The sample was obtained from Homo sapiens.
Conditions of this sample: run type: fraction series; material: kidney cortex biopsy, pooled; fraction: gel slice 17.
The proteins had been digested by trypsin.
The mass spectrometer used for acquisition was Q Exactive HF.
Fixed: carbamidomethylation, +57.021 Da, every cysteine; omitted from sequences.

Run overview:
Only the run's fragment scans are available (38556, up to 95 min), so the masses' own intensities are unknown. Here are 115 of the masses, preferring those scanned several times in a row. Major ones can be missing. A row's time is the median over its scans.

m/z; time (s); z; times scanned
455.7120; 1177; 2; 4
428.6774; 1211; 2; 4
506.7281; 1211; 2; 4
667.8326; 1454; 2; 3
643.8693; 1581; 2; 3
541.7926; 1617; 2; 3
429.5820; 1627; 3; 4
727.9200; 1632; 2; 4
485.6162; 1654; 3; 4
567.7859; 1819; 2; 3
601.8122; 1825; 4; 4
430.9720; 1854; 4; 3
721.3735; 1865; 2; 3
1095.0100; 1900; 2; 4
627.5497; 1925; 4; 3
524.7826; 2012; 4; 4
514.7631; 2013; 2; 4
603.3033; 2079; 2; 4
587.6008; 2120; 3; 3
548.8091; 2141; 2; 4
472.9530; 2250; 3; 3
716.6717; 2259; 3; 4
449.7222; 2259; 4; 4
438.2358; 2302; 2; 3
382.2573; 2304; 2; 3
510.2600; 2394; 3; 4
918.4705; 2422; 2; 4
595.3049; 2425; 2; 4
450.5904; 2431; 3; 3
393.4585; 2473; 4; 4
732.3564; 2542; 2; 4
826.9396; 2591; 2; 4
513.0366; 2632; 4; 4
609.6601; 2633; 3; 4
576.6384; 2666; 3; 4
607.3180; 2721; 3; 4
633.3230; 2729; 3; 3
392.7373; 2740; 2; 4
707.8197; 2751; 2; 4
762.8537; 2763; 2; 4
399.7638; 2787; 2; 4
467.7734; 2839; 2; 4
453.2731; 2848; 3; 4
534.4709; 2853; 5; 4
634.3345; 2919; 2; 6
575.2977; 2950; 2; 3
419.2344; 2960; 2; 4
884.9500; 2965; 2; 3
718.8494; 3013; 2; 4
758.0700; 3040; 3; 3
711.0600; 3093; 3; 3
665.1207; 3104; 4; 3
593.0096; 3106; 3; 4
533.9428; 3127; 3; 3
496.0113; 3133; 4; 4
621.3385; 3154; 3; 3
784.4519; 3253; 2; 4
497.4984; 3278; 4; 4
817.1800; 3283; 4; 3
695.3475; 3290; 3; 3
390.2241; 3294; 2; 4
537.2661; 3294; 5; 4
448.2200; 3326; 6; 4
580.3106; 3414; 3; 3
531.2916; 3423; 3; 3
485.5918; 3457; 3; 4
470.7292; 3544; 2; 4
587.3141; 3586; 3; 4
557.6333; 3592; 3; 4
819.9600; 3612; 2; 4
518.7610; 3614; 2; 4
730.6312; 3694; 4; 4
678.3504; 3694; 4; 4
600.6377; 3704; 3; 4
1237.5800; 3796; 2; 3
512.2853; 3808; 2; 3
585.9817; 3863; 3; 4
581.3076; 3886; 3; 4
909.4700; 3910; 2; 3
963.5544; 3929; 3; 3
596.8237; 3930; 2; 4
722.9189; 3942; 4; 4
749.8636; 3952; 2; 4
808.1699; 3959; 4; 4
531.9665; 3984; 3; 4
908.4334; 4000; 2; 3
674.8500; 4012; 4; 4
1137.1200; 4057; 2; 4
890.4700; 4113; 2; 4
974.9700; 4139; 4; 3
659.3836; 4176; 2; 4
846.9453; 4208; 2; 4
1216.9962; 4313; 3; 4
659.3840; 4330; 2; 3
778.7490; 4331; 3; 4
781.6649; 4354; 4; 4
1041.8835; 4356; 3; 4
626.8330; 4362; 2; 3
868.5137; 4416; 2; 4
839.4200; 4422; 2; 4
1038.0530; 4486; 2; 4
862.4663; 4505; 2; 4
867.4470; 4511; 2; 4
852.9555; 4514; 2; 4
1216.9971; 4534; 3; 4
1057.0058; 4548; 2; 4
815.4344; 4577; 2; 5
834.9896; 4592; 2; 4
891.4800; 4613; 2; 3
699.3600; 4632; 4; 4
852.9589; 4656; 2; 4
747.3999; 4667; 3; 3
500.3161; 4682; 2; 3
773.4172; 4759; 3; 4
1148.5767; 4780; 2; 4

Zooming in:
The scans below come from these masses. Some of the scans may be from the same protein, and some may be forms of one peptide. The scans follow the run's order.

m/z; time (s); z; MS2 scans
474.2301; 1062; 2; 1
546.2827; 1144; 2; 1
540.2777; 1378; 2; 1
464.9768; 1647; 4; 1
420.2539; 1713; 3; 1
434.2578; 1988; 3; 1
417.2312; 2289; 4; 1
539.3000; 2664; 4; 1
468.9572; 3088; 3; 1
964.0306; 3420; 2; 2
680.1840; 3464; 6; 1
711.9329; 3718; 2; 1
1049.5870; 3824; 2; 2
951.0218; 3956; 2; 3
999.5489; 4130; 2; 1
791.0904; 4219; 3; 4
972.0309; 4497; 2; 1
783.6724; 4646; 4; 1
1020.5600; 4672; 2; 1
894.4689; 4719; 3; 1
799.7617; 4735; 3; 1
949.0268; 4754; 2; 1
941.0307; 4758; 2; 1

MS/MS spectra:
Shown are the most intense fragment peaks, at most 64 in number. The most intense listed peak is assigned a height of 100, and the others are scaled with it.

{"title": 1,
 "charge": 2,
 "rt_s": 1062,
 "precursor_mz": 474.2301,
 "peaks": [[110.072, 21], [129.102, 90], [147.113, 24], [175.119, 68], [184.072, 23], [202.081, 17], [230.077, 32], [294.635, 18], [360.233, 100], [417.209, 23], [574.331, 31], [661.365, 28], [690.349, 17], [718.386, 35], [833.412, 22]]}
Proposed sequence: NDGSVGDKR
Confidence: very strong, 98%
Fragment ions: 175.119: y1+ | 574.331: y5+ | 661.365: y6+ | 718.386: y7+ | 833.412: y8+ | 417.209: y8++ | 230.077: b2+ | 202.081: a2+

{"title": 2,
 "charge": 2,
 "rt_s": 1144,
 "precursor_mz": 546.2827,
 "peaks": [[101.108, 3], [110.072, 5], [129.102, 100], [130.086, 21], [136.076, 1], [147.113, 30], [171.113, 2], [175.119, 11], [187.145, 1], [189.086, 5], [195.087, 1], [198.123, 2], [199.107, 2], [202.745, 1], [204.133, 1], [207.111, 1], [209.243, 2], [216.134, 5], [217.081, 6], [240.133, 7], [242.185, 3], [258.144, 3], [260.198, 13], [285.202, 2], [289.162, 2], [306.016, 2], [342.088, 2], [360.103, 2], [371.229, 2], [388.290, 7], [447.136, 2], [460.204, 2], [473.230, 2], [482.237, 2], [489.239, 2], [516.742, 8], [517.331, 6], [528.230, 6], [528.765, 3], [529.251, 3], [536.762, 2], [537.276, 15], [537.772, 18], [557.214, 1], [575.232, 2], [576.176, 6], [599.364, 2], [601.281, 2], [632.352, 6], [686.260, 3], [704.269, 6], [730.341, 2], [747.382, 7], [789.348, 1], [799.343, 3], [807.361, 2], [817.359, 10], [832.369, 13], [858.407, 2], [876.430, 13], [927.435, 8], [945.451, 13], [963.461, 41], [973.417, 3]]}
Proposed sequence: KSEDDEKLK
Confidence: very strong, 99%
Fragment ions: 147.113: y1+ | 260.198: y2+ | 388.290: y3+ | 517.331: y4+ | 632.352: y5+ | 747.382: y6+ | 876.430: y7+ | 963.461: y8+ | 482.237: y8++ | 216.134: b2+ | 460.204: b4+ | 575.232: b5+ | 704.269: b6+ | 832.369: b7+ | 945.451: b8+ | 473.230: b8++ | 129.102: y1-H2O+ | 130.086: y1-NH3+ | 242.185: y2-H2O+ | 198.123: b2-H2O+ | 199.107: b2-NH3+ | 557.214: b5-H2O+ | 686.260: b6-H2O+ | 927.435: b8-H2O+ | 101.108: a1+ | 537.276: precursor-H2O++ | 537.772: precursor-NH3++ | 189.086: int(SE-CO) | 217.081: int(SE) | 240.133: int(EK-H2O) | 258.144: int(EK) | 360.103: int(EDD) | 371.229: int(EKL) | 447.136: int(SEDD)

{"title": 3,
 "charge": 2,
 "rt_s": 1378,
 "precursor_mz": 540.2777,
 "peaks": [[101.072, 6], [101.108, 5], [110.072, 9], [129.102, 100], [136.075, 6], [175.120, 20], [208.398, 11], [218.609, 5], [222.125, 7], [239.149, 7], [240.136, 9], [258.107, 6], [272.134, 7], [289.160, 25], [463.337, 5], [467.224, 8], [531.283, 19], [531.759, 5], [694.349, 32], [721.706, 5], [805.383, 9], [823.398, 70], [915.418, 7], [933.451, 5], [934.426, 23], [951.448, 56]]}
Proposed sequence: KQEYLENR
Confidence: very strong, 99%
Fragment ions: 175.120: y1+ | 289.160: y2+ | 531.283: y4+ | 694.349: y5+ | 823.398: y6+ | 951.448: y7+ | 272.134: y2-NH3+ | 805.383: y6-H2O+ | 933.451: y7-H2O+ | 934.426: y7-NH3+ | 467.224: y7-H2O++ | 239.149: b2-H2O+ | 240.136: b2-NH3+ | 101.108: a1+ | 531.759: precursor-NH3++ | 258.107: int(QE) | 101.072: imm. Q | 136.075: imm. Y

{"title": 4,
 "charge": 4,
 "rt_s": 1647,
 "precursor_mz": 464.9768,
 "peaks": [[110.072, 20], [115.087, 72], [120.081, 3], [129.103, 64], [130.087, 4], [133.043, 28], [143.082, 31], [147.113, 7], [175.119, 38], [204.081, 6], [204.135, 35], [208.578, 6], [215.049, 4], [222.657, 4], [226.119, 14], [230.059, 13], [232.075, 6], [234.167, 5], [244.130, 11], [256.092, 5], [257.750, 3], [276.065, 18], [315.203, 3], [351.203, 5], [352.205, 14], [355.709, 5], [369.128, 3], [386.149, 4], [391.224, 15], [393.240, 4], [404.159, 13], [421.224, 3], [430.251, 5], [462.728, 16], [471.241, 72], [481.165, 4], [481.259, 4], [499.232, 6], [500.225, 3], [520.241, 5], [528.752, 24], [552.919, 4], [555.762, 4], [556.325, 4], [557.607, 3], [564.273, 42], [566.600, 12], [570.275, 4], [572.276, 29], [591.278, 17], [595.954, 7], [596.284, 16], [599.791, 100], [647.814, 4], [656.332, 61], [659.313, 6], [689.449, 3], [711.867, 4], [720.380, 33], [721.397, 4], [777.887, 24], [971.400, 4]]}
Proposed sequence: AACDKLAADCAHELRR
Confidence: very strong, 99%
Fragment ions: 175.119: y1+ | 222.657: y3++ | 355.709: y5++ | 391.224: y6++ | 471.241: y7++ | 528.752: y8++ | 564.273: y9++ | 599.791: y10++ | 656.332: y11++ | 720.380: y12++ | 777.887: y13++ | 572.276: y14+++ | 595.954: y15+++ | 143.082: b2+ | 659.313: b6+ | 556.325: y4-NH3+ | 462.728: y7-NH3++ | 520.241: y8-NH3++ | 555.762: y9-NH3++ | 591.278: y10-NH3++ | 647.814: y11-NH3++ | 711.867: y12-NH3++ | 115.087: a2+ | 204.081: int(AC-CO) | 232.075: int(AC) | 244.130: int(DK) | 276.065: int(CD) | 404.159: int(CDK) | 110.072: imm. H | 133.043: imm. C(cam)

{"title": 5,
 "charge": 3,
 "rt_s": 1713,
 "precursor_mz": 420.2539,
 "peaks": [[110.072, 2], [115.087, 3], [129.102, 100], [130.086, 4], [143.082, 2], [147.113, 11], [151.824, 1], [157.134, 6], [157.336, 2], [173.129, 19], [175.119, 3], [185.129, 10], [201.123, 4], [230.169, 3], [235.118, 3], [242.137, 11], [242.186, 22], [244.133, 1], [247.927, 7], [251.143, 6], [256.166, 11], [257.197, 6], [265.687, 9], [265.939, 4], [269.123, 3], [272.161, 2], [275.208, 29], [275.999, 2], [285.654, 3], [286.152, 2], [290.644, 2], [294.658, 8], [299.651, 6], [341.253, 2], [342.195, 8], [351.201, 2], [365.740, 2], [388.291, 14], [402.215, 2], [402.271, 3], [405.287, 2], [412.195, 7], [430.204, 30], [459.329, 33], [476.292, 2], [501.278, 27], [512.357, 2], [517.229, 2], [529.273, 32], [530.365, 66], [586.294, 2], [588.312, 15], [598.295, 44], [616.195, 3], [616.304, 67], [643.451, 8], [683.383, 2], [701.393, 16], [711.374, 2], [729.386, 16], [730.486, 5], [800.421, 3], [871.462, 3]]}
Proposed sequence: ERSGVSLAALKK
Confidence: very strong, 99%
Fragment ions: 147.113: y1+ | 275.208: y2+ | 388.291: y3+ | 459.329: y4+ | 230.169: y4++ | 530.365: y5+ | 265.687: y5++ | 643.451: y6+ | 730.486: y7+ | 365.740: y7++ | 286.152: b2+ | 430.204: b4+ | 529.273: b5+ | 616.304: b6+ | 729.386: b7+ | 800.421: b8+ | 871.462: b9+ | 129.102: y1-H2O+ | 130.086: y1-NH3+ | 257.197: y2-H2O+ | 269.123: b2-NH3+ | 412.195: b4-H2O+ | 598.295: b6-H2O+ | 299.651: b6-H2O++ | 711.374: b7-H2O+ | 501.278: a5+ | 588.312: a6+ | 701.393: a7+ | 115.087: int(AA-CO) | 143.082: int(AA) | 157.134: int(LA-CO) | 173.129: int(SL-CO) | 185.129: int(LA) | 201.123: int(SL) | 242.186: int(LK) | 256.166: int(LAA) | 272.161: int(SLA)

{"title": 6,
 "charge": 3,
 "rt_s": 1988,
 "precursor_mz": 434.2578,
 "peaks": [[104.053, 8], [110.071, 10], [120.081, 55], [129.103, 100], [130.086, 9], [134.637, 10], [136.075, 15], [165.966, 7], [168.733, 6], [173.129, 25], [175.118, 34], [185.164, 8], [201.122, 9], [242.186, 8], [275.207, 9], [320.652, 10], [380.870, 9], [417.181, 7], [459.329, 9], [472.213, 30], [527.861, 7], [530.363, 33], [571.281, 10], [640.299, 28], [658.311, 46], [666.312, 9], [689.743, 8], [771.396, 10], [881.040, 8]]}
Against scan 5, the neutral mass is about 42.01 Da heavier. Shared peaks include that scan's y2+, y4+ and y5+. Shifted by that mass: scan 5's b4+ to 472.213, b5+ to 571.281, b6+ to 658.311, b7+ to 771.396.
Proposed sequence: (ac)-ERSGVSLAALKK
Confidence: strong, 85%
Lower-ranked matches: anything else [very weak, 15%]
Fragment ions: 275.207: y2+ | 459.329: y4+ | 530.363: y5+ | 472.213: b4+ | 571.281: b5+ | 658.311: b6+ | 771.396: b7+ | 129.103: y1-H2O+ | 130.086: y1-NH3+ | 640.299: b6-H2O+ | 320.652: b6-H2O++

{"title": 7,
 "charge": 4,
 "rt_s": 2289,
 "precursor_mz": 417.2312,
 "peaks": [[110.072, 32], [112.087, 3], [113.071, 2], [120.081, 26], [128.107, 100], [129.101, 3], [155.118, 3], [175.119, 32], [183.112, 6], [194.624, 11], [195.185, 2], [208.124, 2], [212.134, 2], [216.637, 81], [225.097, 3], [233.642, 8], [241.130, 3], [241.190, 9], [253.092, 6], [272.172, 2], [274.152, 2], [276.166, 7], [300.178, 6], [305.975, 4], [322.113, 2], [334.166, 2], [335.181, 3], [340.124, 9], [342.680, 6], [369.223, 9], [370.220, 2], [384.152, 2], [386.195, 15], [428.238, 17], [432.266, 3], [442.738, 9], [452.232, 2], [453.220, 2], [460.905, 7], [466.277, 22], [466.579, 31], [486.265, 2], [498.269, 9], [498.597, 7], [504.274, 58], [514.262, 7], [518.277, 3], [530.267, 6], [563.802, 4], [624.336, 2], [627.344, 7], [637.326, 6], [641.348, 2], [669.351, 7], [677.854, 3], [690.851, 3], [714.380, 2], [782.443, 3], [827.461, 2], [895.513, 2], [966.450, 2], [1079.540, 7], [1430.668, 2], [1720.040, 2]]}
Proposed sequence: (ac)-LIDREIISHDTRR
Confidence: strong, 85%
Lower-ranked matches: anything else [very weak, 15%]
Fragment ions: 175.119: y1+ | 432.266: y3+ | 216.637: y3++ | 274.152: y4++ | 342.680: y5++ | 386.195: y6++ | 442.738: y7++ | 563.802: y9++ | 428.238: y10+++ | 466.579: y11+++ | 504.274: y12+++ | 669.351: b5+ | 335.181: b5++ | 782.443: b6+ | 208.124: y3-NH3++ | 530.267: y4-NH3+ | 334.166: y5-NH3++ | 690.851: y11-NH3++ | 128.107: a1+ | 241.190: a2+ | 225.097: int(SH) | 253.092: int(HD) | 322.113: int(SHD-H2O) | 340.124: int(SHD) | 514.262: int(IDRE) | 110.072: imm. H | 112.087: imm. R-NH3

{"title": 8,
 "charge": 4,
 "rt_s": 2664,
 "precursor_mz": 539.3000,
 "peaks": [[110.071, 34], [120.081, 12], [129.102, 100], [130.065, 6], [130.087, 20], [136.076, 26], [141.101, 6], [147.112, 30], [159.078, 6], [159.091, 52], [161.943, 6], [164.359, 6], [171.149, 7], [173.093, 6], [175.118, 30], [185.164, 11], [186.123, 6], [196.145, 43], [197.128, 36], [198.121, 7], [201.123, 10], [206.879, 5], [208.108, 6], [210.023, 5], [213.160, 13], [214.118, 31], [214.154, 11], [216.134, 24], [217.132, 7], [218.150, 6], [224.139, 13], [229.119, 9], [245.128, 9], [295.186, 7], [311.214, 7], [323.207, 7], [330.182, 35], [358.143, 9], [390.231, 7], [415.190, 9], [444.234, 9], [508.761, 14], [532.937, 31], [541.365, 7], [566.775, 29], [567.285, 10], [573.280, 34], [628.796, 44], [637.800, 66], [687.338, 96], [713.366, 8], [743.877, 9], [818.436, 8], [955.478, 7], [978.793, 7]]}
Proposed sequence: none found

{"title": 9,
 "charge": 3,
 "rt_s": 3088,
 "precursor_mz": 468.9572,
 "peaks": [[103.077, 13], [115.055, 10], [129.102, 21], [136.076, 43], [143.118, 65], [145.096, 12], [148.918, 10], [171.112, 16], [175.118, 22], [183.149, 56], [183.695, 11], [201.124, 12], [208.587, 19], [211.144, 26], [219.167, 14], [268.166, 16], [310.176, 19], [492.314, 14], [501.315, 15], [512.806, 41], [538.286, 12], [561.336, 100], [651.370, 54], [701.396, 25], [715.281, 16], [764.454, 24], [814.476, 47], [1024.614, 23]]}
Proposed sequence: GILPPILAETPKR
Confidence: very strong, 99%
Fragment ions: 175.118: y1+ | 501.315: y4+ | 701.396: y6+ | 814.476: y7+ | 1024.614: y9+ | 512.806: y9++ | 561.336: y10++ | 171.112: b2+ | 143.118: a2+ | 183.149: int(LP-CO) | 211.144: int(LP) | 492.314: int(PPILA)

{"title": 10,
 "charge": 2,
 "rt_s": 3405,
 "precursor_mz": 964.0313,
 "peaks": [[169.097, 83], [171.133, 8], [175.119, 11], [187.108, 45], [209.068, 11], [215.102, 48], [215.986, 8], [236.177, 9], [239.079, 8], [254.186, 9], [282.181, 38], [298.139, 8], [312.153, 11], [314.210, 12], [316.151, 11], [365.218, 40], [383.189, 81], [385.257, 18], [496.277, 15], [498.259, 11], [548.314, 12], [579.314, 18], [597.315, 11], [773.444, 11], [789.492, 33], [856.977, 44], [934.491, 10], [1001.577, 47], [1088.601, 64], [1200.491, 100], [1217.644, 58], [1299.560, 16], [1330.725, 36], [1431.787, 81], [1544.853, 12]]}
Proposed sequence: (+26)-STPAITLESPDIKYPLR
Confidence: moderate, 80%
Lower-ranked matches: anything else [very weak, 20%]
Fragment ions: 175.119: y1+ | 385.257: y3+ | 548.314: y4+ | 789.492: y6+ | 1001.577: y8+ | 1088.601: y9+ | 1217.644: y10+ | 1330.725: y11+ | 1431.787: y12+ | 1544.853: y13+ | 856.977: y15++ | 215.102: b2+ | 312.153: b3+ | 383.189: b4+ | 496.277: b5+ | 597.315: b6+ | 579.314: b6-H2O+ | 187.108: a2+ | 169.097: int(PA) | 282.181: int(PAI)

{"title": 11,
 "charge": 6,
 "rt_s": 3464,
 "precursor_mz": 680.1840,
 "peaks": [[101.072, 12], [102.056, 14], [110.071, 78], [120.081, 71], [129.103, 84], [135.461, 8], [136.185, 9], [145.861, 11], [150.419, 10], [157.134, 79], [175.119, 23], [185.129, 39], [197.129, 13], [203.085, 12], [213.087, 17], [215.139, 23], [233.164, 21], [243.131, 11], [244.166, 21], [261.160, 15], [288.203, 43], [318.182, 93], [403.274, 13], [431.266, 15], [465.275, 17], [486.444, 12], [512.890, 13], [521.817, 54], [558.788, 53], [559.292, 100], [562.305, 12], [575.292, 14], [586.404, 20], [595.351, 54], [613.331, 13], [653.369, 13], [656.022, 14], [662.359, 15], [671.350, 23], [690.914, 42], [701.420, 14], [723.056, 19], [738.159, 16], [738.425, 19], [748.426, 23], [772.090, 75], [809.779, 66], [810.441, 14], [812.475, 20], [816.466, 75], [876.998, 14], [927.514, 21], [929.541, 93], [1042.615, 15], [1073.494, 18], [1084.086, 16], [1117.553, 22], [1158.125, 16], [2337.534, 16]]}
Proposed sequence: AIM(ox)KDPDDHTVCHLLFANQTEKDILLRPELEELR
Confidence: strong, 90%
Fragment ions: 175.119: y1+ | 288.203: y2+ | 690.914: y11++ | 748.426: y12++ | 812.475: y13++ | 876.998: y14++ | 927.514: y15++ | 1084.086: y18++ | 723.056: y18+++ | 772.090: y19+++ | 809.779: y20+++ | 185.129: b2+ | 575.292: b5+ | 512.890: b13+++ | 157.134: a2+ | 101.072: imm. Q | 102.056: imm. E | 110.071: imm. H | 120.081: imm. F
Likely interfering peptide: GLFIIDDKGILR, 2+, precursor 680.40. Ions: 318.182: b3+ | 431.266: b4+ | 586.404: y5+ | 929.541: y8+

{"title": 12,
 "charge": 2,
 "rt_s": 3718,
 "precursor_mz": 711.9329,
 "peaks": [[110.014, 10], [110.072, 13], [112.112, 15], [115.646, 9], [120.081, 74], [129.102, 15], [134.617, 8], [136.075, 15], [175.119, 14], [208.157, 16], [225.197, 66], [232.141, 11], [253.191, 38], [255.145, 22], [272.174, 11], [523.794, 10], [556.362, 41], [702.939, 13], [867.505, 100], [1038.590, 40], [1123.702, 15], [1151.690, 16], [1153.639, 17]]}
Proposed sequence: (+26)-ILFRPVASQLPR
Confidence: weak, 40%
Lower-ranked matches: anything else [weak, 60%]
Fragment ions: 175.119: y1+ | 272.174: y2+ | 867.505: y8+ | 253.191: b2+ | 556.362: b4+ | 1151.690: b10+ | 255.145: y2-NH3+ | 1153.639: y10-NH3+ | 112.112: a1+ | 225.197: a2+ | 1123.702: a10+ | 702.939: precursor-H2O++ | 120.081: imm. F

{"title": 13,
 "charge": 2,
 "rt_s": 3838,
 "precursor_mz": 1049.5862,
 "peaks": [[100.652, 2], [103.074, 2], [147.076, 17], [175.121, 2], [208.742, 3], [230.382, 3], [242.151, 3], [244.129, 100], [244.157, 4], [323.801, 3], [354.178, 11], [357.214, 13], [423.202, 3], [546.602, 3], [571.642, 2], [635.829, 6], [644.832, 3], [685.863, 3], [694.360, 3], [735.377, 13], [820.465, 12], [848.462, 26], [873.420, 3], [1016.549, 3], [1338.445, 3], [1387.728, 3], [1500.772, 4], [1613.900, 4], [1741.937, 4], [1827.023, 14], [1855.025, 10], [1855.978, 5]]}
Proposed sequence: SRNITYLPAGQSVLLQLPQ
Confidence: very strong, 98%
Fragment ions: 147.076: y1+ | 244.129: y2+ | 357.214: y3+ | 735.377: b6+ | 848.462: b7+ | 1016.549: b9+ | 644.832: b12++ | 1387.728: b13+ | 694.360: b13++ | 1613.900: b15+ | 1741.937: b16+ | 1855.025: b17+ | 635.829: b12-H2O++ | 685.863: b13-NH3++ | 820.465: a7+ | 242.151: int(LQ) | 354.178: int(PAGQ)

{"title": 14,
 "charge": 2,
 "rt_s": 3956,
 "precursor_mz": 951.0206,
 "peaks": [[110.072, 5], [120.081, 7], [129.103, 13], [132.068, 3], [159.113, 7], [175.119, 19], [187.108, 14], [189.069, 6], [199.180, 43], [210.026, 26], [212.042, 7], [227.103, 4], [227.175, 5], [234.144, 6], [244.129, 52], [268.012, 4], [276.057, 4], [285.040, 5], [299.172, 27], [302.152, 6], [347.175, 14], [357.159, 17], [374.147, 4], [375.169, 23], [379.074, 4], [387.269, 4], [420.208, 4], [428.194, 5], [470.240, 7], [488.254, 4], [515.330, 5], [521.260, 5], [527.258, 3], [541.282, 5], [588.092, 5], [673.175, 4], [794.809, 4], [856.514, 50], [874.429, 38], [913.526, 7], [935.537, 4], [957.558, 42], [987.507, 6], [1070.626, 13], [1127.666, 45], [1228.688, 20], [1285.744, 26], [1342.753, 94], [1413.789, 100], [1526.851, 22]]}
Proposed sequence: SVGMIAGGTGITPMLQVIR
Confidence: very strong, 99%
Fragment ions: 175.119: y1+ | 387.269: y3+ | 515.330: y4+ | 856.514: y7+ | 957.558: y8+ | 1070.626: y9+ | 1127.666: y10+ | 1228.688: y11+ | 1285.744: y12+ | 1342.753: y13+ | 1413.789: y14+ | 1526.851: y15+ | 187.108: b2+ | 244.129: b3+ | 375.169: b4+ | 488.254: b5+ | 357.159: b4-H2O+ | 470.240: b5-H2O+ | 541.282: b6-H2O+ | 159.113: a2+ | 347.175: a4+ | 189.069: int(GM) | 299.172: int(IAGG) | 302.152: int(GMI)

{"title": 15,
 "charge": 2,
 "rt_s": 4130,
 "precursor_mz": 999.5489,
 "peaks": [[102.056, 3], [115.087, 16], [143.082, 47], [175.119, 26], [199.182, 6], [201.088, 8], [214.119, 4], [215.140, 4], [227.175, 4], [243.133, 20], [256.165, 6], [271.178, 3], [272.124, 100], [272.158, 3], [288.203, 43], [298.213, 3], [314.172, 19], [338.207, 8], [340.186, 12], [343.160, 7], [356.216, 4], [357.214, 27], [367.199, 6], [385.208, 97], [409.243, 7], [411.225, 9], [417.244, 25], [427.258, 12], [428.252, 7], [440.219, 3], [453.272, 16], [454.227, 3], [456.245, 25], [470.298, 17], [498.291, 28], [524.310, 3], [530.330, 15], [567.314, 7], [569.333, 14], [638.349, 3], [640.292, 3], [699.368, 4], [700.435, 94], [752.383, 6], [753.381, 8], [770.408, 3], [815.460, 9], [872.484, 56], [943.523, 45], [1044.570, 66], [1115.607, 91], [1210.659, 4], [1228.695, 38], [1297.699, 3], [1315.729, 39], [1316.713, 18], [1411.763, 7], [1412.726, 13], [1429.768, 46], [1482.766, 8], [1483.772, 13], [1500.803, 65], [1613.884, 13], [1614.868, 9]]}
Proposed sequence: AAELIANSLATAGDGLIELR
Confidence: very strong, 99%
Fragment ions: 175.119: y1+ | 288.203: y2+ | 417.244: y3+ | 530.330: y4+ | 700.435: y6+ | 815.460: y7+ | 872.484: y8+ | 943.523: y9+ | 1044.570: y10+ | 1115.607: y11+ | 1228.695: y12+ | 1315.729: y13+ | 1429.768: y14+ | 1500.803: y15+ | 1613.884: y16+ | 143.082: b2+ | 272.124: b3+ | 385.208: b4+ | 498.291: b5+ | 569.333: b6+ | 770.408: b8+ | 271.178: y2-NH3+ | 1411.763: y14-H2O+ | 1483.772: y15-NH3+ | 367.199: b4-H2O+ | 753.381: b8-NH3+ | 115.087: a2+ | 357.214: a4+ | 470.298: a5+ | 199.182: int(LI-CO) | 201.088: int(AE) | 215.140: int(EL-CO) | 227.175: int(LI) | 243.133: int(EL) | 298.213: int(LIA) | 314.172: int(AEL) | 338.207: int(ELI-H2O) | 343.160: int(GDGL) | 356.216: int(ELI) | 427.258: int(AELI) | 102.056: imm. E

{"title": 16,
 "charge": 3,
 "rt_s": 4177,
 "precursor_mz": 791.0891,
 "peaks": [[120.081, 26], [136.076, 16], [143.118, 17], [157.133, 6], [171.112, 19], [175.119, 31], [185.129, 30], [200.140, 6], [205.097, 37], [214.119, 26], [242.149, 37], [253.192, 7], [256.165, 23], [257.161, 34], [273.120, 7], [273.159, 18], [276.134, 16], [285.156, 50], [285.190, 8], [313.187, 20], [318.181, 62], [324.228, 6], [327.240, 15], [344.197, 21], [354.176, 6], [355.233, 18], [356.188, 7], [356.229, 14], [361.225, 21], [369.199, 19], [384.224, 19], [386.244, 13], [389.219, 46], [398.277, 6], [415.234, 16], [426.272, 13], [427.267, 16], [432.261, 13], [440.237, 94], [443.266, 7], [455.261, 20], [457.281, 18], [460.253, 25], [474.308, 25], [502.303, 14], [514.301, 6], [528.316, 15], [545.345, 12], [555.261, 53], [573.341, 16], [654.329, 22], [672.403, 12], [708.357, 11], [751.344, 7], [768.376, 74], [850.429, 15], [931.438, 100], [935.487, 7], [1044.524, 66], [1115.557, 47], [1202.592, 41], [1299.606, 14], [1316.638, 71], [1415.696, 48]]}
Proposed sequence: FGLALAVAGGVVNSALYNVDAGHR
Confidence: very strong, 99%
Fragment ions: 175.119: y1+ | 369.199: y3+ | 440.237: y4+ | 555.261: y5+ | 654.329: y6+ | 768.376: y7+ | 931.438: y8+ | 1044.524: y9+ | 1115.557: y10+ | 1202.592: y11+ | 1316.638: y12+ | 1415.696: y13+ | 708.357: y13++ | 850.429: y17++ | 935.487: y19++ | 205.097: b2+ | 318.181: b3+ | 389.219: b4+ | 502.303: b5+ | 573.341: b6+ | 672.403: b7+ | 751.344: y7-NH3+ | 1299.606: y12-NH3+ | 361.225: a4+ | 474.308: a5+ | 545.345: a6+ | 143.118: int(GL-CO) | 157.133: int(LA-CO) | 171.112: int(GL) | 185.129: int(LA) | 214.119: int(VN) | 242.149: int(GLA) | 256.165: int(ALA) | 273.120: int(NSA) | 285.156: int(VAGG) | 313.187: int(VVN) | 355.233: int(GLAL) | 120.081: imm. F | 136.076: imm. Y

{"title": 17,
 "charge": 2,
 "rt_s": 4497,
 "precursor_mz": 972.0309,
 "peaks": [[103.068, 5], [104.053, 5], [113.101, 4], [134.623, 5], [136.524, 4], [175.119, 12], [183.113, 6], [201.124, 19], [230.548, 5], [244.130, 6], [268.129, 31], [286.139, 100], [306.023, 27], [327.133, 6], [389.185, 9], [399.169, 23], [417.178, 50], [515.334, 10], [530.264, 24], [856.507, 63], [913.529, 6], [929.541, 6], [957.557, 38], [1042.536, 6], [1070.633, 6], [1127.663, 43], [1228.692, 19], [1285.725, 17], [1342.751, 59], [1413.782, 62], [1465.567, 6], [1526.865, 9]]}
Against scan 14, this peptide measures about 42.02 Da heavier. Recurring here: that scan's y8+, y9+, y10+, y11+, y12+, y13+, y14+ and y15+. Moved by the same mass: scan 14's b4+ to 417.178, b5+ to 530.264.
Proposed sequence: (ac)-SVGMIAGGTGITPMLQVIR
Confidence: moderate, 80%
Lower-ranked matches: anything else [very weak, 20%]
Fragment ions: 175.119: y1+ | 515.334: y4+ | 856.507: y7+ | 957.557: y8+ | 1070.633: y9+ | 1127.663: y10+ | 1228.692: y11+ | 1285.725: y12+ | 1342.751: y13+ | 1413.782: y14+ | 1526.865: y15+ | 286.139: b3+ | 417.178: b4+ | 530.264: b5+ | 268.129: b3-H2O+ | 399.169: b4-H2O+ | 201.124: a2+ | 389.185: a4+ | 104.053: imm. M

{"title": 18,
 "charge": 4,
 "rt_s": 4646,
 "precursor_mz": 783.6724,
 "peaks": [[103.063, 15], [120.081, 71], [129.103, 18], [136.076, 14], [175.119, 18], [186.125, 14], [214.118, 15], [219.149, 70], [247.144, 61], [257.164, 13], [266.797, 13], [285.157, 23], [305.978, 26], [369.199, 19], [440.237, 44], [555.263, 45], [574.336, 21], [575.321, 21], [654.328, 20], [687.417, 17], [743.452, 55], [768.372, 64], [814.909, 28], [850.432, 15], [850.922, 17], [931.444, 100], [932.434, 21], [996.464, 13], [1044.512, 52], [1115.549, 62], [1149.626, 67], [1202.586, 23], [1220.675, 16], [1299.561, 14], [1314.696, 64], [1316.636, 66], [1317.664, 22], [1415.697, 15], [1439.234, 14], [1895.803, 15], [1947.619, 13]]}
Against scan 16, this peptide measures about 760.42 Da heavier. Shared peaks include that scan's y7+, y8+, y9+, y10+, y11+, y12+, y13+ and y17++. Shifted by that mass: scan 16's b4+ to 1149.626 (b11+ here).
Proposed sequence: VFESIGKFGLALAVAGGVVNSALYNVDAGHR
Confidence: very strong, 99%
Fragment ions: 175.119: y1+ | 369.199: y3+ | 440.237: y4+ | 555.263: y5+ | 654.328: y6+ | 768.372: y7+ | 931.444: y8+ | 1044.512: y9+ | 1115.549: y10+ | 1202.586: y11+ | 1316.636: y12+ | 1415.697: y13+ | 814.909: y16++ | 850.432: y17++ | 247.144: b2+ | 1149.626: b11+ | 575.321: b11++ | 219.149: a2+ | 186.125: int(GK) | 214.118: int(VN) | 285.157: int(VAGG) | 120.081: imm. F | 136.076: imm. Y

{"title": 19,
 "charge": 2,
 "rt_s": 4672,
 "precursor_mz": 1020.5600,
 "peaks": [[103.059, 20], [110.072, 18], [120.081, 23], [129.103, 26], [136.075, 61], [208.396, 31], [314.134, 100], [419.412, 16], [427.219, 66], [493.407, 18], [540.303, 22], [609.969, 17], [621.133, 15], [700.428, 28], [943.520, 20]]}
Proposed sequence: (ac)-AAELIANSLATAGDGLIELR
Confidence: weak, 40%
Lower-ranked matches: anything else [weak, 60%]
Fragment ions: 700.428: y6+ | 943.520: y9+ | 314.134: b3+ | 427.219: b4+ | 540.303: b5+

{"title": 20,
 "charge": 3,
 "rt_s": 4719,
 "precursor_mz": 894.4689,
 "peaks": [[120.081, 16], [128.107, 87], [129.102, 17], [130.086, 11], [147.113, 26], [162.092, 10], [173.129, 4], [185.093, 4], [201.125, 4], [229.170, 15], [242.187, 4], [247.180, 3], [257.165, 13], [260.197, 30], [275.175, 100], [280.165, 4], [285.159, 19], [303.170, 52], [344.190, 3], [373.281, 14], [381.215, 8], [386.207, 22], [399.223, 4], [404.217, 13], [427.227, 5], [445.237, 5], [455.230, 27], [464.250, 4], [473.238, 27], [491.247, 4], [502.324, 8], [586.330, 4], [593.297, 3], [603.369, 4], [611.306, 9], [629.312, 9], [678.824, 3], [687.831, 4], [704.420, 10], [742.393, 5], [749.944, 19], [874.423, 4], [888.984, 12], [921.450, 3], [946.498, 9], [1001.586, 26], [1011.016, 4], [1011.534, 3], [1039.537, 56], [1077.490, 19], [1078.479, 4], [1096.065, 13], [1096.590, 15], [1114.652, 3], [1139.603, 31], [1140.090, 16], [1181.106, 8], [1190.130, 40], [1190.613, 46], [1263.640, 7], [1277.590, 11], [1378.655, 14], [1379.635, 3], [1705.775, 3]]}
Proposed sequence: (ac)-IFTSIGEDYDERVLPSITTEILK
Confidence: moderate, 80%
Lower-ranked matches: anything else [very weak, 20%]
Fragment ions: 147.113: y1+ | 260.197: y2+ | 373.281: y3+ | 502.324: y4+ | 603.369: y5+ | 704.420: y6+ | 1001.586: y9+ | 1114.652: y10+ | 749.944: y13++ | 888.984: y15++ | 946.498: y16++ | 1011.016: y17++ | 1039.537: y18++ | 1096.065: y19++ | 1139.603: y20++ | 1190.130: y21++ | 1263.640: y22++ | 303.170: b2+ | 404.217: b3+ | 491.247: b4+ | 129.102: y1-H2O+ | 130.086: y1-NH3+ | 242.187: y2-H2O+ | 1181.106: y21-H2O++ | 285.159: b2-H2O+ | 386.207: b3-H2O+ | 473.238: b4-H2O+ | 586.330: b5-H2O+ | 128.107: a1+ | 275.175: a2+ | 173.129: int(SI-CO) | 185.093: int(PS) | 201.125: int(SI) | 399.223: int(PSIT) | 629.312: int(PSITTE) | 120.081: imm. F

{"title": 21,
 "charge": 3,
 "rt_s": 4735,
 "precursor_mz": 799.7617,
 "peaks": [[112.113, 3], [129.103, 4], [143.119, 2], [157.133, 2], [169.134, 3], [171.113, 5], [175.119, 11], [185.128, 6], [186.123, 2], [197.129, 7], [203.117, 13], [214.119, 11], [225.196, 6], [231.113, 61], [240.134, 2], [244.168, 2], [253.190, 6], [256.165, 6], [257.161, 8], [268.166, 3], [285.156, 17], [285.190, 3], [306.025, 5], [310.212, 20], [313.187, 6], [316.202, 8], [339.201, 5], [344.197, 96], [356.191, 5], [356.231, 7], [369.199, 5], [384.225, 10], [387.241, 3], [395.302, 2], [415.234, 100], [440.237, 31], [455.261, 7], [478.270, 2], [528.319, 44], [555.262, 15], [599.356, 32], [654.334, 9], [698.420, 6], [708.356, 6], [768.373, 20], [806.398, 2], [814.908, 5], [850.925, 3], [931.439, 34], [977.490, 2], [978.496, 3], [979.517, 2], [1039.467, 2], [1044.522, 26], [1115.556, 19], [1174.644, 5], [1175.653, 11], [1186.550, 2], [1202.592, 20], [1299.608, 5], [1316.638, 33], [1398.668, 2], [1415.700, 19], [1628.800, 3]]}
Compared with scan 16, this peptide measures about 26.02 Da heavier. The peaks in common include scan 16's y7+, y8+, y9+, y10+, y11+, y12+, y13+ and y13++. Shifted by that mass: scan 16's b2+ to 231.113, b3+ to 344.197, b4+ to 415.234, b5+ to 528.319, b6+ to 599.356.
Proposed sequence: (+26)-FGLALAVAGGVVNSALYNVDAGHR
Confidence: strong, 90%
Fragment ions: 175.119: y1+ | 369.199: y3+ | 440.237: y4+ | 555.262: y5+ | 654.334: y6+ | 768.373: y7+ | 931.439: y8+ | 1044.522: y9+ | 1115.556: y10+ | 1202.592: y11+ | 1316.638: y12+ | 1415.700: y13+ | 708.356: y13++ | 1628.800: y16+ | 814.908: y16++ | 231.113: b2+ | 344.197: b3+ | 415.234: b4+ | 528.319: b5+ | 599.356: b6+ | 698.420: b7+ | 1299.608: y12-NH3+ | 1398.668: y13-NH3+ | 806.398: y16-NH3++ | 203.117: a2+ | 316.202: a3+ | 387.241: a4+ | 143.119: int(GL-CO) | 157.133: int(LA-CO) | 171.113: int(GL) | 185.128: int(LA) | 186.123: int(VN-CO) | 214.119: int(VN) | 256.165: int(ALA) | 285.156: int(VAGG) | 313.187: int(VVN)

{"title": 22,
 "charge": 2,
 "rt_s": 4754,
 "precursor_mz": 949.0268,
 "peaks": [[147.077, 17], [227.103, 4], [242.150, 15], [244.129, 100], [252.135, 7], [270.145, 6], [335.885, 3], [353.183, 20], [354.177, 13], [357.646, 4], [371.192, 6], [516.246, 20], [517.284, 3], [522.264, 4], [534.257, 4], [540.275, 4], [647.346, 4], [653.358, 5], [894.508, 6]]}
Proposed sequence: (ac)-NITYLPAGQSVLLQLPQ
Confidence: weak, 40%
Lower-ranked matches: anything else [weak, 60%]
Fragment ions: 147.077: y1+ | 244.129: y2+ | 270.145: b2+ | 371.192: b3+ | 534.257: b4+ | 647.346: b5+ | 227.103: y2-NH3+ | 252.135: b2-H2O+ | 353.183: b3-H2O+ | 516.246: b4-H2O+ | 242.150: a2+ | 354.177: int(PAGQ) | 540.275: int(PAGQSV)

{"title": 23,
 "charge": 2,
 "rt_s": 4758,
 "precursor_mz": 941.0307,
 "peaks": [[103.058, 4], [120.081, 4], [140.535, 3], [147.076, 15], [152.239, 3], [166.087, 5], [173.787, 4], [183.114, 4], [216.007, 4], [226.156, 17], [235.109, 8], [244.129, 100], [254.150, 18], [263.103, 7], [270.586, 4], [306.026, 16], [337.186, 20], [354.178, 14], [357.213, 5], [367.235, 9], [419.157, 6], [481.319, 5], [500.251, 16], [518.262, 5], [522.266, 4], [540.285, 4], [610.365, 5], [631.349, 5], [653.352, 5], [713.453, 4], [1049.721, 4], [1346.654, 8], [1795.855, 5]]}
Proposed sequence: (+26)-NITYLPAGQSVLLQLPQ
Confidence: weak, 40%
Lower-ranked matches: anything else [weak, 60%]
Fragment ions: 147.076: y1+ | 244.129: y2+ | 357.213: y3+ | 254.150: b2+ | 518.262: b4+ | 631.349: b5+ | 337.186: b3-H2O+ | 500.251: b4-H2O+ | 226.156: a2+ | 354.178: int(PAGQ)

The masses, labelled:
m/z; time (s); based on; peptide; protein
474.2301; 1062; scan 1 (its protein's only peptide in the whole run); NDGSVGDKR; CLIP4 (rests on one peptide)
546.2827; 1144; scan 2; KSEDDEKLK; SARNP
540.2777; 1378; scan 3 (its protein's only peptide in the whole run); KQEYLENR; CHMP4C (rests on one peptide)
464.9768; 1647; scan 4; AACDKLAADCAHELRR; DHRS1
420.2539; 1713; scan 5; ERSGVSLAALKK; H1-4 (or a close relative)
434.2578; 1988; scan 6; (ac)-ERSGVSLAALKK; H1-4 (or a close relative)
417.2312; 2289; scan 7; (ac)-LIDREIISHDTRR; CYB5R3
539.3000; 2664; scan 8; no label; -
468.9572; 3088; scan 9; GILPPILAETPKR; SLC25A21
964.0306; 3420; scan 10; (+26)-STPAITLESPDIKYPLR (uncertain); CYB5R3, if the peptide is right
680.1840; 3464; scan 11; AIM(ox)KDPDDHTVCHLLFANQTEKDILLRPELEELR; CYB5R3
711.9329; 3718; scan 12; (+26)-ILFRPVASQLPR (only a guess); PHB1, if the peptide is right
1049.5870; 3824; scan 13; SRNITYLPAGQSVLLQLPQ; PHB1
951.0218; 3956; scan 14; SVGMIAGGTGITPMLQVIR; CYB5R3
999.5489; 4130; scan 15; AAELIANSLATAGDGLIELR; PHB1
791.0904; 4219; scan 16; FGLALAVAGGVVNSALYNVDAGHR; PHB1
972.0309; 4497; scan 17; (ac)-SVGMIAGGTGITPMLQVIR (uncertain); CYB5R3, if the peptide is right
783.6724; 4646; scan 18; VFESIGKFGLALAVAGGVVNSALYNVDAGHR; PHB1
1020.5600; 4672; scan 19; (ac)-AAELIANSLATAGDGLIELR (only a guess); PHB1, if the peptide is right
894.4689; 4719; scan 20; (ac)-IFTSIGEDYDERVLPSITTEILK (uncertain); PHB1, if the peptide is right
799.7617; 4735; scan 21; (+26)-FGLALAVAGGVVNSALYNVDAGHR; PHB1
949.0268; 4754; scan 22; (ac)-NITYLPAGQSVLLQLPQ (only a guess); PHB1, if the peptide is right
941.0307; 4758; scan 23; (+26)-NITYLPAGQSVLLQLPQ (only a guess); PHB1, if the peptide is right

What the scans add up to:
- Scans 7, 11 and 14: 3 peptides of NADH-cytochrome b5 reductase 3 (CYB5R3, P00387). These scans cover residues 47-59 and 174-226 of its 301 residues. Scans 10 and 17 may belong here too.
- Scans 13, 15, 16, 18 and 21: 4 peptides of Prohibitin 1 (PHB1, P35232). These scans cover residues 5-35, 220-239 and 254-272 of its 272 residues. Scans 12, 19, 20, 22 and 23 may belong here too.